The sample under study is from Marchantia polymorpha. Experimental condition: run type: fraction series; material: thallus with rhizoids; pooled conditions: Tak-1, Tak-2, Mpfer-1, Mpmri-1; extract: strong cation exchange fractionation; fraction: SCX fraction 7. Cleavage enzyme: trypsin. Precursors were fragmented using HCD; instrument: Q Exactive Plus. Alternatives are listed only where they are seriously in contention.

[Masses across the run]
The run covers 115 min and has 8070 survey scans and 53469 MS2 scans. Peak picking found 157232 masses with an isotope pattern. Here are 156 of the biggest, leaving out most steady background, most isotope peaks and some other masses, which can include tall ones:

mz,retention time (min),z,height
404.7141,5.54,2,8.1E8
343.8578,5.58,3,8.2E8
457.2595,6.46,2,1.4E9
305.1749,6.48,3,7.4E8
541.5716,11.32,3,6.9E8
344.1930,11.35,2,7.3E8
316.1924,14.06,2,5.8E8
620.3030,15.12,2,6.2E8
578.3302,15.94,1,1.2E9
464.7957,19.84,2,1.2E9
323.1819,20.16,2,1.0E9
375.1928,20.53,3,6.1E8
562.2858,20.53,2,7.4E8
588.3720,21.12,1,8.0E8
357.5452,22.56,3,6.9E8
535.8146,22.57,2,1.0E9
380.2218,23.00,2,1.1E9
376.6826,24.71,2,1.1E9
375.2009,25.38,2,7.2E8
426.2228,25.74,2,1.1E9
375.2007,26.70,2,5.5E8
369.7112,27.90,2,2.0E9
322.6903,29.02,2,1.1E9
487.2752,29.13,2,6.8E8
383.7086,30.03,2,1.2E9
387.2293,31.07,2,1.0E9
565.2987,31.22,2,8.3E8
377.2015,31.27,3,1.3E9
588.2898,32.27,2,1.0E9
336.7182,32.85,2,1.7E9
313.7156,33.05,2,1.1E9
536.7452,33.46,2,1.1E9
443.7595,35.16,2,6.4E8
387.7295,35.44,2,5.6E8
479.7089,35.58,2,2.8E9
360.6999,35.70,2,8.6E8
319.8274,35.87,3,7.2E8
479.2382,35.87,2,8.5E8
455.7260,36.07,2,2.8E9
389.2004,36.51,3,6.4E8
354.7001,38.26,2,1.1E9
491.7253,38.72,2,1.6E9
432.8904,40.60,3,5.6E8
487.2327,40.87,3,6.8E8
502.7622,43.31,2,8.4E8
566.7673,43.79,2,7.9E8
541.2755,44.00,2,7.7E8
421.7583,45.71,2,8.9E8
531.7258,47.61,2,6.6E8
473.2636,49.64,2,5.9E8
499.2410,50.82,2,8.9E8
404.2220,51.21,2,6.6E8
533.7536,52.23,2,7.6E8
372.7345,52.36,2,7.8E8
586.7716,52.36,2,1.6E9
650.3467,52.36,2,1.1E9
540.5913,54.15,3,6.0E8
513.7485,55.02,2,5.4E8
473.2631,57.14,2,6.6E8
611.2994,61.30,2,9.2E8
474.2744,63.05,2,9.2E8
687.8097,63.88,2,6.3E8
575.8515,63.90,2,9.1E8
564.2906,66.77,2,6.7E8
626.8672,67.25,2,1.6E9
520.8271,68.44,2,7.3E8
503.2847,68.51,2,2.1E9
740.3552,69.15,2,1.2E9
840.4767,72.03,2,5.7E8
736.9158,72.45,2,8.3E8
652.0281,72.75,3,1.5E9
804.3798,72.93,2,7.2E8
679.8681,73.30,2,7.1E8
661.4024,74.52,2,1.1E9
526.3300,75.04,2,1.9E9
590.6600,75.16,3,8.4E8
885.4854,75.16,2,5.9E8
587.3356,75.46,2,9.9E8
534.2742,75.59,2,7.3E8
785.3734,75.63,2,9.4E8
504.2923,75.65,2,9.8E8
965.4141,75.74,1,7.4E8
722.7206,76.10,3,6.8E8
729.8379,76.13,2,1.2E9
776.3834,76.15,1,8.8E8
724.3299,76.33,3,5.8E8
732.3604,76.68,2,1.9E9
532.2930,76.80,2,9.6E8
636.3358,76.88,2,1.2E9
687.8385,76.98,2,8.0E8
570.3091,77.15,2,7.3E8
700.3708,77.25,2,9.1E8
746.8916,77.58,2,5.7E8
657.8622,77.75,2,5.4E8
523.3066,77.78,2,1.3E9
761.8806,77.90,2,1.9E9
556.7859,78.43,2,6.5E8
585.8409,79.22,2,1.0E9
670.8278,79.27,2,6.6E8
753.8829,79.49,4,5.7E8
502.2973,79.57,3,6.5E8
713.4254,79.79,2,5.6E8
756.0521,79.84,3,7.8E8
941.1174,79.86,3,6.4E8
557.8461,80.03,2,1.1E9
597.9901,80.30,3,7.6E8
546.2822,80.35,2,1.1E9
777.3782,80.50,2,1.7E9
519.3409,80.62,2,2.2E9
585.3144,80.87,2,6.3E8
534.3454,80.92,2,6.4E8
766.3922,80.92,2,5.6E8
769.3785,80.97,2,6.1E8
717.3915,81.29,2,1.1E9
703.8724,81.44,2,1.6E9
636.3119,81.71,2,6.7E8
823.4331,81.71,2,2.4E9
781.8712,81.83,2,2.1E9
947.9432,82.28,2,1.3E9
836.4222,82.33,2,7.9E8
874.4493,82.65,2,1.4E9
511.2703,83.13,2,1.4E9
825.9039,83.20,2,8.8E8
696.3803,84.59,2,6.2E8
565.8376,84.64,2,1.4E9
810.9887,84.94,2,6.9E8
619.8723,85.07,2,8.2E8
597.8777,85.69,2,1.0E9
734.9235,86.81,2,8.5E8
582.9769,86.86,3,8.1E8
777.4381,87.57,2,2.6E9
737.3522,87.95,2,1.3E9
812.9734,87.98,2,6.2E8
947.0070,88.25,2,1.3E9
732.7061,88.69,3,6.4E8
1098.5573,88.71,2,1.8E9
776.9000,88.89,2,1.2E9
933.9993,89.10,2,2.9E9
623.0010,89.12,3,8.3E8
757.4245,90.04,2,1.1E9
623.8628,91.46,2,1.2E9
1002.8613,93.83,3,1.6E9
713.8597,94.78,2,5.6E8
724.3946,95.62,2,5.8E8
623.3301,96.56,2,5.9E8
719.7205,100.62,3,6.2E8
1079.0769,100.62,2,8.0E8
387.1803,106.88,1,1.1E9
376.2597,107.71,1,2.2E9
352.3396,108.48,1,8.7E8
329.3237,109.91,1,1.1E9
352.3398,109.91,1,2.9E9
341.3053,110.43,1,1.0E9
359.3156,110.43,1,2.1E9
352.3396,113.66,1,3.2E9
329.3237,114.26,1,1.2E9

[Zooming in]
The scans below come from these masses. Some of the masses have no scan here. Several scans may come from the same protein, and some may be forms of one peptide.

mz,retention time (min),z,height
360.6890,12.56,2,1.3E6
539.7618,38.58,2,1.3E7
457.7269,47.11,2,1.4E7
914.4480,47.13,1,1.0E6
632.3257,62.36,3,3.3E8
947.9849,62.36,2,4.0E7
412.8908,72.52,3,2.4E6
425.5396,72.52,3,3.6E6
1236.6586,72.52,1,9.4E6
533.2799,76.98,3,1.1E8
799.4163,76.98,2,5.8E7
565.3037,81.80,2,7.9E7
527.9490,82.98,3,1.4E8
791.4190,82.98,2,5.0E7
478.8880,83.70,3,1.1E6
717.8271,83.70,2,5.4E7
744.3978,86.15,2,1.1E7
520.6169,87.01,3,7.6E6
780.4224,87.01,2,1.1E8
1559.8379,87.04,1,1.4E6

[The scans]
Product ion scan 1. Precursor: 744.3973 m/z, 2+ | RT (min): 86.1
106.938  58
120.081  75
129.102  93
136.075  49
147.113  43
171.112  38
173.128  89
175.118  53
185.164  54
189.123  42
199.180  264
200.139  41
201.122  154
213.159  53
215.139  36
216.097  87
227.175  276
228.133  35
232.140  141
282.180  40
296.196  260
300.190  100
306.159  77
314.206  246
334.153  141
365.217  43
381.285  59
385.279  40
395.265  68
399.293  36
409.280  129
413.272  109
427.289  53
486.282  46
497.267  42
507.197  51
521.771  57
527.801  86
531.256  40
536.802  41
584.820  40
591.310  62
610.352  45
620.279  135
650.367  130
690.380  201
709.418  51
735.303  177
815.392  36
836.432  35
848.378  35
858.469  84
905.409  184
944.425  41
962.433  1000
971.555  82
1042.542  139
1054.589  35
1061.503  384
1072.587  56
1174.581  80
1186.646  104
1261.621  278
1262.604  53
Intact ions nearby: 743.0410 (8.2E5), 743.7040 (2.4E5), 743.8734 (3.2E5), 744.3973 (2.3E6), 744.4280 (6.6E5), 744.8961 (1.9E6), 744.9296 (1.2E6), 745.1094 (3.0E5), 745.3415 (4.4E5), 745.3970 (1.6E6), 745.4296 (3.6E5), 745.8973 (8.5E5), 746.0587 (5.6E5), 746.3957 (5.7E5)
Best candidate: ILSLVGGIDLC(cam)DGR (prob. 99%)
Source protein: Phospholipase D (Mp_3g10710, A0AAF6AZG3)
Fragment ions:
175.118 → y1
232.140 → y2
507.197 → y4
620.279 → y5
735.303 → y6
905.409 → y8
962.433 → y9
1061.503 → y10
531.256 → y10^2
1174.581 → y11
1261.621 → y12
227.175 → b2
314.206 → b3
427.289 → b4
944.425 → y9-H2O
296.196 → b3-H2O
409.280 → b4-H2O
199.180 → a2
399.293 → a4
171.112 → GI internal
173.128 → LS-CO internal
185.164 → LV-CO internal
201.122 → LS internal
213.159 → LV internal
228.133 → GGI internal
282.180 → SLV-H2O internal
300.190 → SLV internal
413.272 → LSLV internal

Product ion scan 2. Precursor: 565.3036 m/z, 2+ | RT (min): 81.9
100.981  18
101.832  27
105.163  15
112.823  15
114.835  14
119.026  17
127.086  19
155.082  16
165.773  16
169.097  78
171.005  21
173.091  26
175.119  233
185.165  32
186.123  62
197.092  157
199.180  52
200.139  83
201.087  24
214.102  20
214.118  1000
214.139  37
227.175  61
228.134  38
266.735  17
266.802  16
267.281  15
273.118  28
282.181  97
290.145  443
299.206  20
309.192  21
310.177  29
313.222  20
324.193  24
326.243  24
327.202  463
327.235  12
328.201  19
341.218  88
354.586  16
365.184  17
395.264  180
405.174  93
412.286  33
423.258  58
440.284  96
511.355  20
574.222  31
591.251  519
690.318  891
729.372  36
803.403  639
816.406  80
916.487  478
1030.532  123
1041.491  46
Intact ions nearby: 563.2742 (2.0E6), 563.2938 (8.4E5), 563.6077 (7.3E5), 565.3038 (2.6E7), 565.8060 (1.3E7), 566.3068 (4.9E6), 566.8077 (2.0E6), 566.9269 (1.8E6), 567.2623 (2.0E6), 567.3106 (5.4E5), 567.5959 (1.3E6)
Best candidate: VNILVWDDR (prob. 50%) or VNLLVWDDR (prob. 50%)
Leucine and isoleucine cannot be told apart here.
Source protein: Phospholipase D (Mp_3g10710, A0AAF6AZG3)
Fragment ions (top candidate):
175.119 → y1
290.145 → y2
405.174 → y3
591.251 → y4
690.318 → y5
803.403 → y6
916.487 → y7
1030.532 → y8
214.118 → b2
327.202 → b3
440.284 → b4
273.118 → y2-NH3
574.222 → y4-NH3
197.092 → b2-NH3
309.192 → b3-H2O
310.177 → b3-NH3
423.258 → b4-NH3
186.123 → a2
299.206 → a3
199.180 → IL-CO internal
200.139 → NI-CO internal
227.175 → IL internal
228.134 → NI internal
326.243 → ILV internal
341.218 → NIL internal

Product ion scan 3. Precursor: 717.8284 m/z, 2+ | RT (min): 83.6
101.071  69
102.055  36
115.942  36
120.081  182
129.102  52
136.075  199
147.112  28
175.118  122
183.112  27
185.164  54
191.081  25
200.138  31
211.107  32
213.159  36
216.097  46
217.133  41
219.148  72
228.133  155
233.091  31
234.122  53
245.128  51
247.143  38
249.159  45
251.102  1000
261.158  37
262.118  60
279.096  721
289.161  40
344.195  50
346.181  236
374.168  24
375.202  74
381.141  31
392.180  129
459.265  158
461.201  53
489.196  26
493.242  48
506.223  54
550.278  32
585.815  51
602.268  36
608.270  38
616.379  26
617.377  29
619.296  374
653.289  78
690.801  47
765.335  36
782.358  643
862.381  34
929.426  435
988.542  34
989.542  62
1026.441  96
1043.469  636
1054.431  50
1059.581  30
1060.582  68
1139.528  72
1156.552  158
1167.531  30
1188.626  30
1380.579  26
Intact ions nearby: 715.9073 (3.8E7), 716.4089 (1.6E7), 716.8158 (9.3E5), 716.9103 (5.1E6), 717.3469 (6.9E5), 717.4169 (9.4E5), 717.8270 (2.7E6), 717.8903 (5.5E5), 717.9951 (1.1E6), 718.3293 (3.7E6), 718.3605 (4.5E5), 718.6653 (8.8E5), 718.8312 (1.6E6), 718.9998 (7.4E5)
Best candidate: DYLNFYC(cam)LGNR (prob. 99%)
Source protein: Phospholipase D (Mp_3g10710, A0AAF6AZG3)
Fragment ions:
175.118 → y1
289.161 → y2
346.181 → y3
459.265 → y4
619.296 → y5
782.358 → y6
929.426 → y7
1043.469 → y8
1156.552 → y9
279.096 → b2
392.180 → b3
506.223 → b4
653.289 → b5
602.268 → y5-NH3
765.335 → y6-NH3
1026.441 → y8-NH3
1139.528 → y9-NH3
374.168 → b3-H2O
489.196 → b4-NH3
251.102 → a2
200.138 → LN-CO internal
228.133 → LN internal
234.122 → NF-CO internal
262.118 → NF internal
375.202 → LNF internal
120.081 → imm. F
136.075 → imm. Y

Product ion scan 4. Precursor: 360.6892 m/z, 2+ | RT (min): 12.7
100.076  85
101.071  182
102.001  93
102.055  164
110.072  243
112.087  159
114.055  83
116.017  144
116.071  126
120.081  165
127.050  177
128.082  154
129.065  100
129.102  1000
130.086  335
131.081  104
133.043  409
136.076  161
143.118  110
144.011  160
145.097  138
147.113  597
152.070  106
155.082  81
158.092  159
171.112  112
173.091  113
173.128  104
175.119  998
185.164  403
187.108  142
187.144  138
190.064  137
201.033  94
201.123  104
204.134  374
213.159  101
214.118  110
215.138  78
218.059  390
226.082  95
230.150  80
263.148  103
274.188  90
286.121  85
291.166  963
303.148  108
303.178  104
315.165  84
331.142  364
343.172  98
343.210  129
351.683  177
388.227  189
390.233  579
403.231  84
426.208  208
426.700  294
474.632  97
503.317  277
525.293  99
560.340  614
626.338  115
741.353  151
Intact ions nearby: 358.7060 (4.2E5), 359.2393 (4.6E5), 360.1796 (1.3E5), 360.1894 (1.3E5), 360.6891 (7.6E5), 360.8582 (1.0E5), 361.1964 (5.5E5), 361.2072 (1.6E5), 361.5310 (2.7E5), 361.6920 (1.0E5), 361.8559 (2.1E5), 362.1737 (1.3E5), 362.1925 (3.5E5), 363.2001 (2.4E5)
Best candidate: C(cam)GLVSGK (prob. 99%)
Source protein: Phospholipase D (Mp_3g10710, A0AAF6AZG3)
Fragment ions:
147.113 → y1
204.134 → y2
291.166 → y3
390.233 → y4
503.317 → y5
560.340 → y6
218.059 → b2
331.142 → b3
129.102 → y1-H2O
130.086 → y1-NH3
187.108 → y2-NH3
133.043 → a1
190.064 → a2
303.148 → a3
351.683 → parent-H2O^2

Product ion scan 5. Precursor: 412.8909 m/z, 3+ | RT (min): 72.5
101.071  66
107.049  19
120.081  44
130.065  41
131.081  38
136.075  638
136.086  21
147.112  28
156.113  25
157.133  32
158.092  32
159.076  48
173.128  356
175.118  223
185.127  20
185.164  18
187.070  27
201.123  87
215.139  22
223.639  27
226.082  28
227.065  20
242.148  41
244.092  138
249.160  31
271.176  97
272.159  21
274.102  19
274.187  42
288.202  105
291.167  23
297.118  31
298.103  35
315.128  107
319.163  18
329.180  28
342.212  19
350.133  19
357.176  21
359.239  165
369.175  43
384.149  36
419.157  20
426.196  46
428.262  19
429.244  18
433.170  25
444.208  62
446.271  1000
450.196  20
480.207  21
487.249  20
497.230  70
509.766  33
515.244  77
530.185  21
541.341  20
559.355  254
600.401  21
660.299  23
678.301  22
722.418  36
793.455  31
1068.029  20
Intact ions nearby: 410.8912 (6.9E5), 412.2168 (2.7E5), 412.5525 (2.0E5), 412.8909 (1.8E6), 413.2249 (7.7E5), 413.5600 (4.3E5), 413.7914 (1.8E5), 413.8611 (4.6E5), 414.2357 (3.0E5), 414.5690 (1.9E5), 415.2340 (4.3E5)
Best candidate: SIQDAYISAIR (prob. 99%)
Source protein: Phospholipase D (Mp_3g10710, A0AAF6AZG3)
Fragment ions:
175.118 → y1
288.202 → y2
359.239 → y3
446.271 → y4
223.639 → y4^2
559.355 → y5
722.418 → y6
793.455 → y7
201.123 → b2
329.180 → b3
444.208 → b4
515.244 → b5
678.301 → b6
158.092 → y1-NH3
271.176 → y2-NH3
342.212 → y3-NH3
428.262 → y4-H2O
429.244 → y4-NH3
541.341 → y5-H2O
509.766 → y9-H2O^2
426.196 → b4-H2O
497.230 → b5-H2O
660.299 → b6-H2O
173.128 → a2
487.249 → a5
131.081 → SA-CO internal
157.133 → AI-CO internal
159.076 → SA internal
185.127 → AI internal
187.070 → DA internal
242.148 → IQ internal
244.092 → QD internal
272.159 → ISA internal
315.128 → QDA internal
350.133 → DAY internal
357.176 → IQD internal
101.071 → imm. Q
136.075 → imm. Y

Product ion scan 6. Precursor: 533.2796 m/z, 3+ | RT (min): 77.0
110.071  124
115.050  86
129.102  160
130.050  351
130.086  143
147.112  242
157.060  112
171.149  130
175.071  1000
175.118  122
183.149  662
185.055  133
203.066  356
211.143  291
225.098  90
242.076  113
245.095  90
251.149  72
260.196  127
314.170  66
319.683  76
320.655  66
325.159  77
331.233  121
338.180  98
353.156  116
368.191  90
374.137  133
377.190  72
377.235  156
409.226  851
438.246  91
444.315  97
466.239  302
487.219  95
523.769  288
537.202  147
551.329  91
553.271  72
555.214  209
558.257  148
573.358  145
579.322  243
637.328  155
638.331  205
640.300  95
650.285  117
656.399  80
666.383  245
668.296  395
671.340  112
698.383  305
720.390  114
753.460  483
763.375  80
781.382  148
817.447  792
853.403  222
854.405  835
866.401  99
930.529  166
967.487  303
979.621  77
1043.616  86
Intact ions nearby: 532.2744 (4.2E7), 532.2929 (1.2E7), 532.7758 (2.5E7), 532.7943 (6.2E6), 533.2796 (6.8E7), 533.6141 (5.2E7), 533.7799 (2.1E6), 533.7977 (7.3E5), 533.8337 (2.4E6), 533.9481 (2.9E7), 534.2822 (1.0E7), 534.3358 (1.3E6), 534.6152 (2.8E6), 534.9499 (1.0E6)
Best candidate: DSGASHLIPM(ox)ELALK (prob. 99%)
Source protein: Phospholipase D (Mp_3g10710, A0AAF6AZG3)
Fragment ions:
147.112 → y1
260.196 → y2
331.233 → y3
444.315 → y4
573.358 → y5
720.390 → y6
817.447 → y7
409.226 → y7^2
930.529 → y8
1043.616 → y9
698.383 → y13^2
203.066 → b2
555.214 → b6
668.296 → b7
781.382 → b8
129.102 → y1-H2O
130.086 → y1-NH3
656.399 → y6-CH4SO
979.621 → y9-CH4SO
666.383 → y13-CH4SO^2
185.055 → b2-H2O
242.076 → b3-H2O
537.202 → b6-H2O
650.285 → b7-H2O
763.375 → b8-H2O
175.071 → a2
640.300 → a7
183.149 → IP-CO internal
211.143 → IP internal
225.098 → SH internal
245.095 → PM(ox) internal
251.149 → HL internal
314.170 → ELA internal
338.180 → SHL internal
353.156 → GASH internal
374.137 → PM(ox)E internal
487.219 → IPM(ox)E internal
558.257 → PM(ox)ELA internal
671.340 → PM(ox)ELAL internal
110.071 → imm. H

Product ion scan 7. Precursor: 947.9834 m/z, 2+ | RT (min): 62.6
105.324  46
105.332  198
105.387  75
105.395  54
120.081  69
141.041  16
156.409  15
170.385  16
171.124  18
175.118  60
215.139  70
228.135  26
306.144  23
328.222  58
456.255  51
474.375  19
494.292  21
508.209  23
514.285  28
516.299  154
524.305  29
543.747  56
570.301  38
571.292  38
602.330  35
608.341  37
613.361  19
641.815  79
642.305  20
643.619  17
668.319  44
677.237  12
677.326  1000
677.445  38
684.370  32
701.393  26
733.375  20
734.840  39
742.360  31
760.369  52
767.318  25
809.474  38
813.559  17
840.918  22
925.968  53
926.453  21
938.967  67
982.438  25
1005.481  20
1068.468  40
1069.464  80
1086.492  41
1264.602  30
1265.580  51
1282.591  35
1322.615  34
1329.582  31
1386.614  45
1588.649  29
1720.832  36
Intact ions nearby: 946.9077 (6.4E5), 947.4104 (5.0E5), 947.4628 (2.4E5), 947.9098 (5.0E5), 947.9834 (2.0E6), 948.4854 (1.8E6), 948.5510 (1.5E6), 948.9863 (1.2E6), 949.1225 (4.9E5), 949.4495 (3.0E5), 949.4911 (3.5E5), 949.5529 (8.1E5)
Best candidate: TLIVDAPVPGGDEDGQRR (prob. 99%)
Source protein: Phospholipase D (Mp_3g10710, A0AAF6AZG3)
Fragment ions:
175.118 → y1
516.299 → y4
760.369 → y6
1086.492 → y10
543.747 → y10^2
641.815 → y12^2
677.326 → y13^2
734.840 → y14^2
840.918 → y16^2
215.139 → b2
328.222 → b3
613.361 → b6
809.474 → b8
1720.832 → b17
742.360 → y6-H2O
1068.468 → y10-H2O
1069.464 → y10-NH3
1264.602 → y12-H2O
1265.580 → y12-NH3
668.319 → y13-H2O^2
524.305 → b5-H2O
938.967 → parent-H2O^2

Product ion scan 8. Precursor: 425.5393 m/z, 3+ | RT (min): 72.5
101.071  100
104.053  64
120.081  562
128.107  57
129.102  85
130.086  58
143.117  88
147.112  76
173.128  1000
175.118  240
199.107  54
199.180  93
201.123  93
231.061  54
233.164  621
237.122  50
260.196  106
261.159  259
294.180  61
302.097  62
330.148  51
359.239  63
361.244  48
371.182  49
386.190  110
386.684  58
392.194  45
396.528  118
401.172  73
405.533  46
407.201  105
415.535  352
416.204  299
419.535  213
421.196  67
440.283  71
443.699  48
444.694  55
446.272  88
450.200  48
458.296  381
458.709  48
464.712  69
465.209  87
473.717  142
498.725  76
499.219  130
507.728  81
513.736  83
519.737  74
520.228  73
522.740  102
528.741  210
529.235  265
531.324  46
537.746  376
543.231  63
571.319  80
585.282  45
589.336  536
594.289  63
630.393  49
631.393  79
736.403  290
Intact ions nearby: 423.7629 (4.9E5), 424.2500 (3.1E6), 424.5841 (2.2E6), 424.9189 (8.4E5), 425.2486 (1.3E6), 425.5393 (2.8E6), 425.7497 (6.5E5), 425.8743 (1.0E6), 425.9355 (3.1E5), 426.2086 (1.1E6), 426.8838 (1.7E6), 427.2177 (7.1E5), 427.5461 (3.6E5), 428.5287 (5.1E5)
Relative to scan 5, this peptide measures about 37.95 Da heavier. The peaks in common include scan 5's b2, y1, y3 and y4.
Best candidate: SIQDAYISAIR and a calcium ion in place of two protons (+37.947 Da), position not fixed by the fragments (prob. 90%)
Source protein: Phospholipase D (Mp_3g10710, A0AAF6AZG3)
Fragment ions:
175.118 → y1
359.239 → y3
446.272 → y4
473.717 → y8^2
537.746 → y9^2
594.289 → y10^2
396.528 → y10^3
201.123 → b2
464.712 → y8-H2O^2
465.209 → y8-NH3^2
528.741 → y9-H2O^2
529.235 → y9-NH3^2
585.282 → y10-H2O^2
173.128 → a2
419.535 → parent-H2O^3
101.071 → imm. Q

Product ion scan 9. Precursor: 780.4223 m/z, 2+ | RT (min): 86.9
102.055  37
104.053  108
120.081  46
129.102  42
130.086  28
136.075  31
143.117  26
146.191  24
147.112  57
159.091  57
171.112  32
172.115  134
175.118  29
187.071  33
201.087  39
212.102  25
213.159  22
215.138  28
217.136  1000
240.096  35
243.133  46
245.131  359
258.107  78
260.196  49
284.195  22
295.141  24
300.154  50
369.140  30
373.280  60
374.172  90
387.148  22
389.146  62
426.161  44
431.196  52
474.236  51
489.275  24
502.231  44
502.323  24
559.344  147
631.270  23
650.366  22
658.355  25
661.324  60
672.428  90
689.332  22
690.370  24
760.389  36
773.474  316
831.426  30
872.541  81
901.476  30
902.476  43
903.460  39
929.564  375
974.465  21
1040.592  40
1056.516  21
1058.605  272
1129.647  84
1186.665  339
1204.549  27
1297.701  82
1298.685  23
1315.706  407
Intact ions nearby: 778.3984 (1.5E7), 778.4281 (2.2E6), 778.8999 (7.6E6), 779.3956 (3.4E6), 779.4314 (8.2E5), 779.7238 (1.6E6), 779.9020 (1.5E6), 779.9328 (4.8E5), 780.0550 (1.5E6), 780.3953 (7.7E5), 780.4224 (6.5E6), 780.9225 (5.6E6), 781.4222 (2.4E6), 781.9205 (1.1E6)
Best candidate: MIEGAEGVTLGELLK (prob. 99%)
Source protein: Phospholipase D (Mp_3g10710, A0AAF6AZG3)
Fragment ions:
147.112 → y1
260.196 → y2
373.280 → y3
502.323 → y4
559.344 → y5
672.428 → y6
773.474 → y7
872.541 → y8
929.564 → y9
1058.605 → y10
1129.647 → y11
1186.665 → y12
1315.706 → y13
658.355 → y13^2
245.131 → b2
374.172 → b3
431.196 → b4
502.231 → b5
631.270 → b6
129.102 → y1-H2O
130.086 → y1-NH3
1040.592 → y10-H2O
1297.701 → y13-H2O
1298.685 → y13-NH3
217.136 → a2
474.236 → a5
143.117 → LG-CO internal
171.112 → LG internal
187.071 → EG internal
201.087 → AE internal
215.138 → TL internal
240.096 → EGA-H2O internal
243.133 → IE internal
258.107 → EGA internal
300.154 → IEG internal
387.148 → EGAE internal
102.055 → imm. E
104.053 → imm. M

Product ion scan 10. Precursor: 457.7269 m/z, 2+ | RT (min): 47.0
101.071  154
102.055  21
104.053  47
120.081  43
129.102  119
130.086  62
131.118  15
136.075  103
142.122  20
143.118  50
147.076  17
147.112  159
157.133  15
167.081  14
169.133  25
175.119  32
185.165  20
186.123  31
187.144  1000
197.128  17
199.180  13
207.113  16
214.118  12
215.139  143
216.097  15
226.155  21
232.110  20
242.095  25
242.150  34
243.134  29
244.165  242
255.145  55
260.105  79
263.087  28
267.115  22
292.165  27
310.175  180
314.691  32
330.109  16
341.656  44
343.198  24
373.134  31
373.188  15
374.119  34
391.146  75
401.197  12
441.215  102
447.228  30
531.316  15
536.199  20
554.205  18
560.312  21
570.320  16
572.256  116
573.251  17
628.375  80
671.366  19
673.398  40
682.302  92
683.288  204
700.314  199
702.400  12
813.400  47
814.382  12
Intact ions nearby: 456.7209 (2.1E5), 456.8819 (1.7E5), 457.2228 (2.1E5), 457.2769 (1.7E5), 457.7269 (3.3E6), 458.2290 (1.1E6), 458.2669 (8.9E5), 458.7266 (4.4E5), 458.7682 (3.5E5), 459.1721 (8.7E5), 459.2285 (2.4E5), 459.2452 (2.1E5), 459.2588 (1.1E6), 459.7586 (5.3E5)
Best candidate: TLQMMYK (prob. 99%)
Source protein: Phospholipase D (Mp_3g10710, A0AAF6AZG3)
Fragment ions:
147.112 → y1
310.175 → y2
441.215 → y3
572.256 → y4
700.314 → y5
813.400 → y6
215.139 → b2
343.198 → b3
129.102 → y1-H2O
130.086 → y1-NH3
292.165 → y2-H2O
683.288 → y5-NH3
197.128 → b2-H2O
187.144 → a2
232.110 → QM-CO internal
242.150 → LQ internal
260.105 → QM internal
263.087 → MM internal
373.188 → LQM internal
391.146 → QMM internal
554.205 → QMMY internal
101.071 → imm. Q
104.053 → imm. M
136.075 → imm. Y

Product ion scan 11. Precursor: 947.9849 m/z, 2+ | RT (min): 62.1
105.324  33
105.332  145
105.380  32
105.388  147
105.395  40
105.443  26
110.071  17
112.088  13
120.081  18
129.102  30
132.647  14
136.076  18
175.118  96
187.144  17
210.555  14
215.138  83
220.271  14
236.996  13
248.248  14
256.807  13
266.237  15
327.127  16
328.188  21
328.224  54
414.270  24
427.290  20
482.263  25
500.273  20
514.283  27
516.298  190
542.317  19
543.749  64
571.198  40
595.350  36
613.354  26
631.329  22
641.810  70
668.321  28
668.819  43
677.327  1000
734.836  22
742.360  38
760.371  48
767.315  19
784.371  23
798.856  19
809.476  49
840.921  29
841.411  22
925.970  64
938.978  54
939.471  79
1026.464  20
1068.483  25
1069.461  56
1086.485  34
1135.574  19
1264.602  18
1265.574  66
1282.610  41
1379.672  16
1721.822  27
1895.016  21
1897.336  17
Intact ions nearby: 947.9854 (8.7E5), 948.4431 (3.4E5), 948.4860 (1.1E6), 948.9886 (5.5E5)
The same precursor as scan 7. Recurring here: that scan's y4, y6, y10, y10^2, y12^2, y13^2, y14^2 and y16^2.
Best candidate: TLIVDAPVPGGDEDGQRR (prob. 99%)
Source protein: Phospholipase D (Mp_3g10710, A0AAF6AZG3)
Fragment ions:
175.118 → y1
516.298 → y4
631.329 → y5
760.371 → y6
1086.485 → y10
543.749 → y10^2
1282.610 → y12
641.810 → y12^2
677.327 → y13^2
734.836 → y14^2
784.371 → y15^2
840.921 → y16^2
215.138 → b2
328.224 → b3
427.290 → b4
542.317 → b5
613.354 → b6
809.476 → b8
1379.672 → b14
742.360 → y6-H2O
1068.483 → y10-H2O
1069.461 → y10-NH3
1264.602 → y12-H2O
1265.574 → y12-NH3
668.321 → y13-H2O^2
668.819 → y13-NH3^2
595.350 → b6-H2O
187.144 → a2
938.978 → parent-H2O^2
939.471 → parent-NH3^2
327.127 → PGGD internal
328.188 → IVD internal
571.198 → PGGDED internal
112.088 → imm. R-NH3

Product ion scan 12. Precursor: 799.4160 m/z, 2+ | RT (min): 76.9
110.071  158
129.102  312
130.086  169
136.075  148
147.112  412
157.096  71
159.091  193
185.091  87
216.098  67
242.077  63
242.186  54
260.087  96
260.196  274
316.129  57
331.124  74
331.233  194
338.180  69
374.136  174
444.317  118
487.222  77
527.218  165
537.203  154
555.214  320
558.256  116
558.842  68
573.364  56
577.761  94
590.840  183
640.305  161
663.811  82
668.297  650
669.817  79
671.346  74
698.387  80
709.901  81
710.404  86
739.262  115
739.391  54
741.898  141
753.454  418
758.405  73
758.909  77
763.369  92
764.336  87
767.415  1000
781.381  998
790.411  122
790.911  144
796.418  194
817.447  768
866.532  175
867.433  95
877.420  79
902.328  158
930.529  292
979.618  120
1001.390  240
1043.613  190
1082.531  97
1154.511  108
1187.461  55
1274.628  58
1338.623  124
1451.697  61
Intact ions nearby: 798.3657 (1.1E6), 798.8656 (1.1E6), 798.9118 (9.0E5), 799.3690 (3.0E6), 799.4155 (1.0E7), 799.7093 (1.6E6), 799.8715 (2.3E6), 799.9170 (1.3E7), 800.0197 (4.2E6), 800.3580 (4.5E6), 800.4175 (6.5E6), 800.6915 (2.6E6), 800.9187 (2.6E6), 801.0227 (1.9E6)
Same neutral mass as scan 6, in a different charge state and at about the same time. Recurring here: that scan's y2, y3, y4, y5, y7, y8, y9 and y13^2.
Best candidate: DSGASHLIPM(ox)ELALK (prob. 99%)
Source protein: Phospholipase D (Mp_3g10710, A0AAF6AZG3)
Fragment ions:
147.112 → y1
260.196 → y2
331.233 → y3
444.317 → y4
573.364 → y5
817.447 → y7
930.529 → y8
1043.613 → y9
590.840 → y10^2
698.387 → y13^2
741.898 → y14^2
260.087 → b3
331.124 → b4
555.214 → b6
668.297 → b7
781.381 → b8
1154.511 → b11
577.761 → b11^2
1338.623 → b13
669.817 → b13^2
129.102 → y1-H2O
130.086 → y1-NH3
242.186 → y2-H2O
866.532 → y8-CH4SO
979.618 → y9-CH4SO
558.842 → y10-CH4SO^2
709.901 → y14-CH4SO^2
242.077 → b3-H2O
537.203 → b6-H2O
763.369 → b8-H2O
1274.628 → b13-CH4SO
527.218 → a6
640.305 → a7
767.415 → parent-CH4SO^2
790.411 → parent-H2O^2
216.098 → SGA internal
338.180 → SHL internal
374.136 → PM(ox)E internal
487.222 → IPM(ox)E internal
558.256 → PM(ox)ELA internal
110.071 → imm. H
710.404 → y14-CH4SO^2 isotope
790.911 → parent-H2O^2 isotope

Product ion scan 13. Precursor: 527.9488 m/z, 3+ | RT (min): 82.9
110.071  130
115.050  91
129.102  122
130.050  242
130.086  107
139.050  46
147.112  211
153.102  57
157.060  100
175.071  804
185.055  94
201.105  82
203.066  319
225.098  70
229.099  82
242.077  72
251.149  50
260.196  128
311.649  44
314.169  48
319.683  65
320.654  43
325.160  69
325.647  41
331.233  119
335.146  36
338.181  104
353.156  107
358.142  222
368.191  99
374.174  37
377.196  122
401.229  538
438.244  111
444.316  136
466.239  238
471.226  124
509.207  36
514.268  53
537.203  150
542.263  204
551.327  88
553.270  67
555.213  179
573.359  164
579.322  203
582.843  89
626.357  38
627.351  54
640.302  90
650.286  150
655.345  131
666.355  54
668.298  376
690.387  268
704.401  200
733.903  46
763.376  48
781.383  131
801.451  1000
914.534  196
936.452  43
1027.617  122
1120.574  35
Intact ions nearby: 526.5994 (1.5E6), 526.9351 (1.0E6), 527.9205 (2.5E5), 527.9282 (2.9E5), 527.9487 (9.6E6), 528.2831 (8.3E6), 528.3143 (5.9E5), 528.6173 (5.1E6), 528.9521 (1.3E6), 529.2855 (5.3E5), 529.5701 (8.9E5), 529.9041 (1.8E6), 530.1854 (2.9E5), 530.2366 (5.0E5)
Against scan 6, the neutral mass is about 15.99 Da lighter. Recurring here: that scan's b6, b7, b8, y1, y2, y3, y4 and y5. Shifted by that mass, divided by the ion's charge: that scan's y6 to 704.401, y7 to 801.451, y7^2 to 401.229, y8 to 914.534, y9 to 1027.617.
Best candidate: DSGASHLIPMELALK (prob. 99%)
Source protein: Phospholipase D (Mp_3g10710, A0AAF6AZG3)
Fragment ions:
147.112 → y1
260.196 → y2
331.233 → y3
444.316 → y4
573.359 → y5
704.401 → y6
801.451 → y7
401.229 → y7^2
914.534 → y8
1027.617 → y9
582.843 → y10^2
626.357 → y11^2
690.387 → y13^2
733.903 → y14^2
203.066 → b2
555.213 → b6
668.298 → b7
781.383 → b8
129.102 → y1-H2O
130.086 → y1-NH3
185.055 → b2-H2O
242.077 → b3-H2O
537.203 → b6-H2O
650.286 → b7-H2O
325.647 → b7-H2O^2
763.376 → b8-H2O
175.071 → a2
640.302 → a7
201.105 → PM-CO internal
225.098 → SH internal
229.099 → PM internal
251.149 → HL internal
314.169 → ELA internal
338.181 → SHL internal
353.156 → GASH internal
358.142 → PME internal
374.174 → MEL internal
471.226 → IPME internal
542.263 → PMELA internal
655.345 → PMELAL internal
110.071 → imm. H

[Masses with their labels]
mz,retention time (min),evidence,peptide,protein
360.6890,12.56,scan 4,C(cam)GLVSGK,Phospholipase D (A0AAF6AZG3)
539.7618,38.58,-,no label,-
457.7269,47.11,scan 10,TLQMMYK,Phospholipase D (A0AAF6AZG3)
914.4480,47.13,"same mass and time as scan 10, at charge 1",TLQMMYK,Phospholipase D (A0AAF6AZG3)
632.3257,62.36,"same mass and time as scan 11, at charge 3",TLIVDAPVPGGDEDGQRR,Phospholipase D (A0AAF6AZG3)
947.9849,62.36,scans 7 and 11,TLIVDAPVPGGDEDGQRR,Phospholipase D (A0AAF6AZG3)
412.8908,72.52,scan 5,SIQDAYISAIR,Phospholipase D (A0AAF6AZG3)
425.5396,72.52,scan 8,SIQDAYISAIR with a calcium ion in place of two protons (+37.947 Da) (unlocalised),Phospholipase D (A0AAF6AZG3)
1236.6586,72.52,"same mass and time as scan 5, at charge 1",SIQDAYISAIR,Phospholipase D (A0AAF6AZG3)
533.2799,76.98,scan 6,DSGASHLIPM(ox)ELALK,Phospholipase D (A0AAF6AZG3)
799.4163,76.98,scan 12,DSGASHLIPM(ox)ELALK,Phospholipase D (A0AAF6AZG3)
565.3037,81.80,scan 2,VNILVWDDR (I or L uncertain),Phospholipase D (A0AAF6AZG3)
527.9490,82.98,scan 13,DSGASHLIPMELALK,Phospholipase D (A0AAF6AZG3)
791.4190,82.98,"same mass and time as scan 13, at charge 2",DSGASHLIPMELALK,Phospholipase D (A0AAF6AZG3)
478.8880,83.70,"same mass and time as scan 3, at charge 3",DYLNFYC(cam)LGNR,Phospholipase D (A0AAF6AZG3)
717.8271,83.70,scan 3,DYLNFYC(cam)LGNR,Phospholipase D (A0AAF6AZG3)
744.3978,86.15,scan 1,ILSLVGGIDLC(cam)DGR,Phospholipase D (A0AAF6AZG3)
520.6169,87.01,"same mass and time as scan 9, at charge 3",MIEGAEGVTLGELLK,Phospholipase D (A0AAF6AZG3)
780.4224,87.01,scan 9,MIEGAEGVTLGELLK,Phospholipase D (A0AAF6AZG3)
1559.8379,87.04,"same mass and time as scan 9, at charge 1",MIEGAEGVTLGELLK,Phospholipase D (A0AAF6AZG3)

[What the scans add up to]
- Scans 1, 2, 3, 4, 5, 6, 7, 8, 9, 10, 11, 12 and 13: 9 peptides of Phospholipase D (Mp_3g10710, A0AAF6AZG3). These scans cover residues 250-264, 273-281, 340-371, 494-500, 507-517, 542-556, 596-602 and 619-629 of its 812 residues.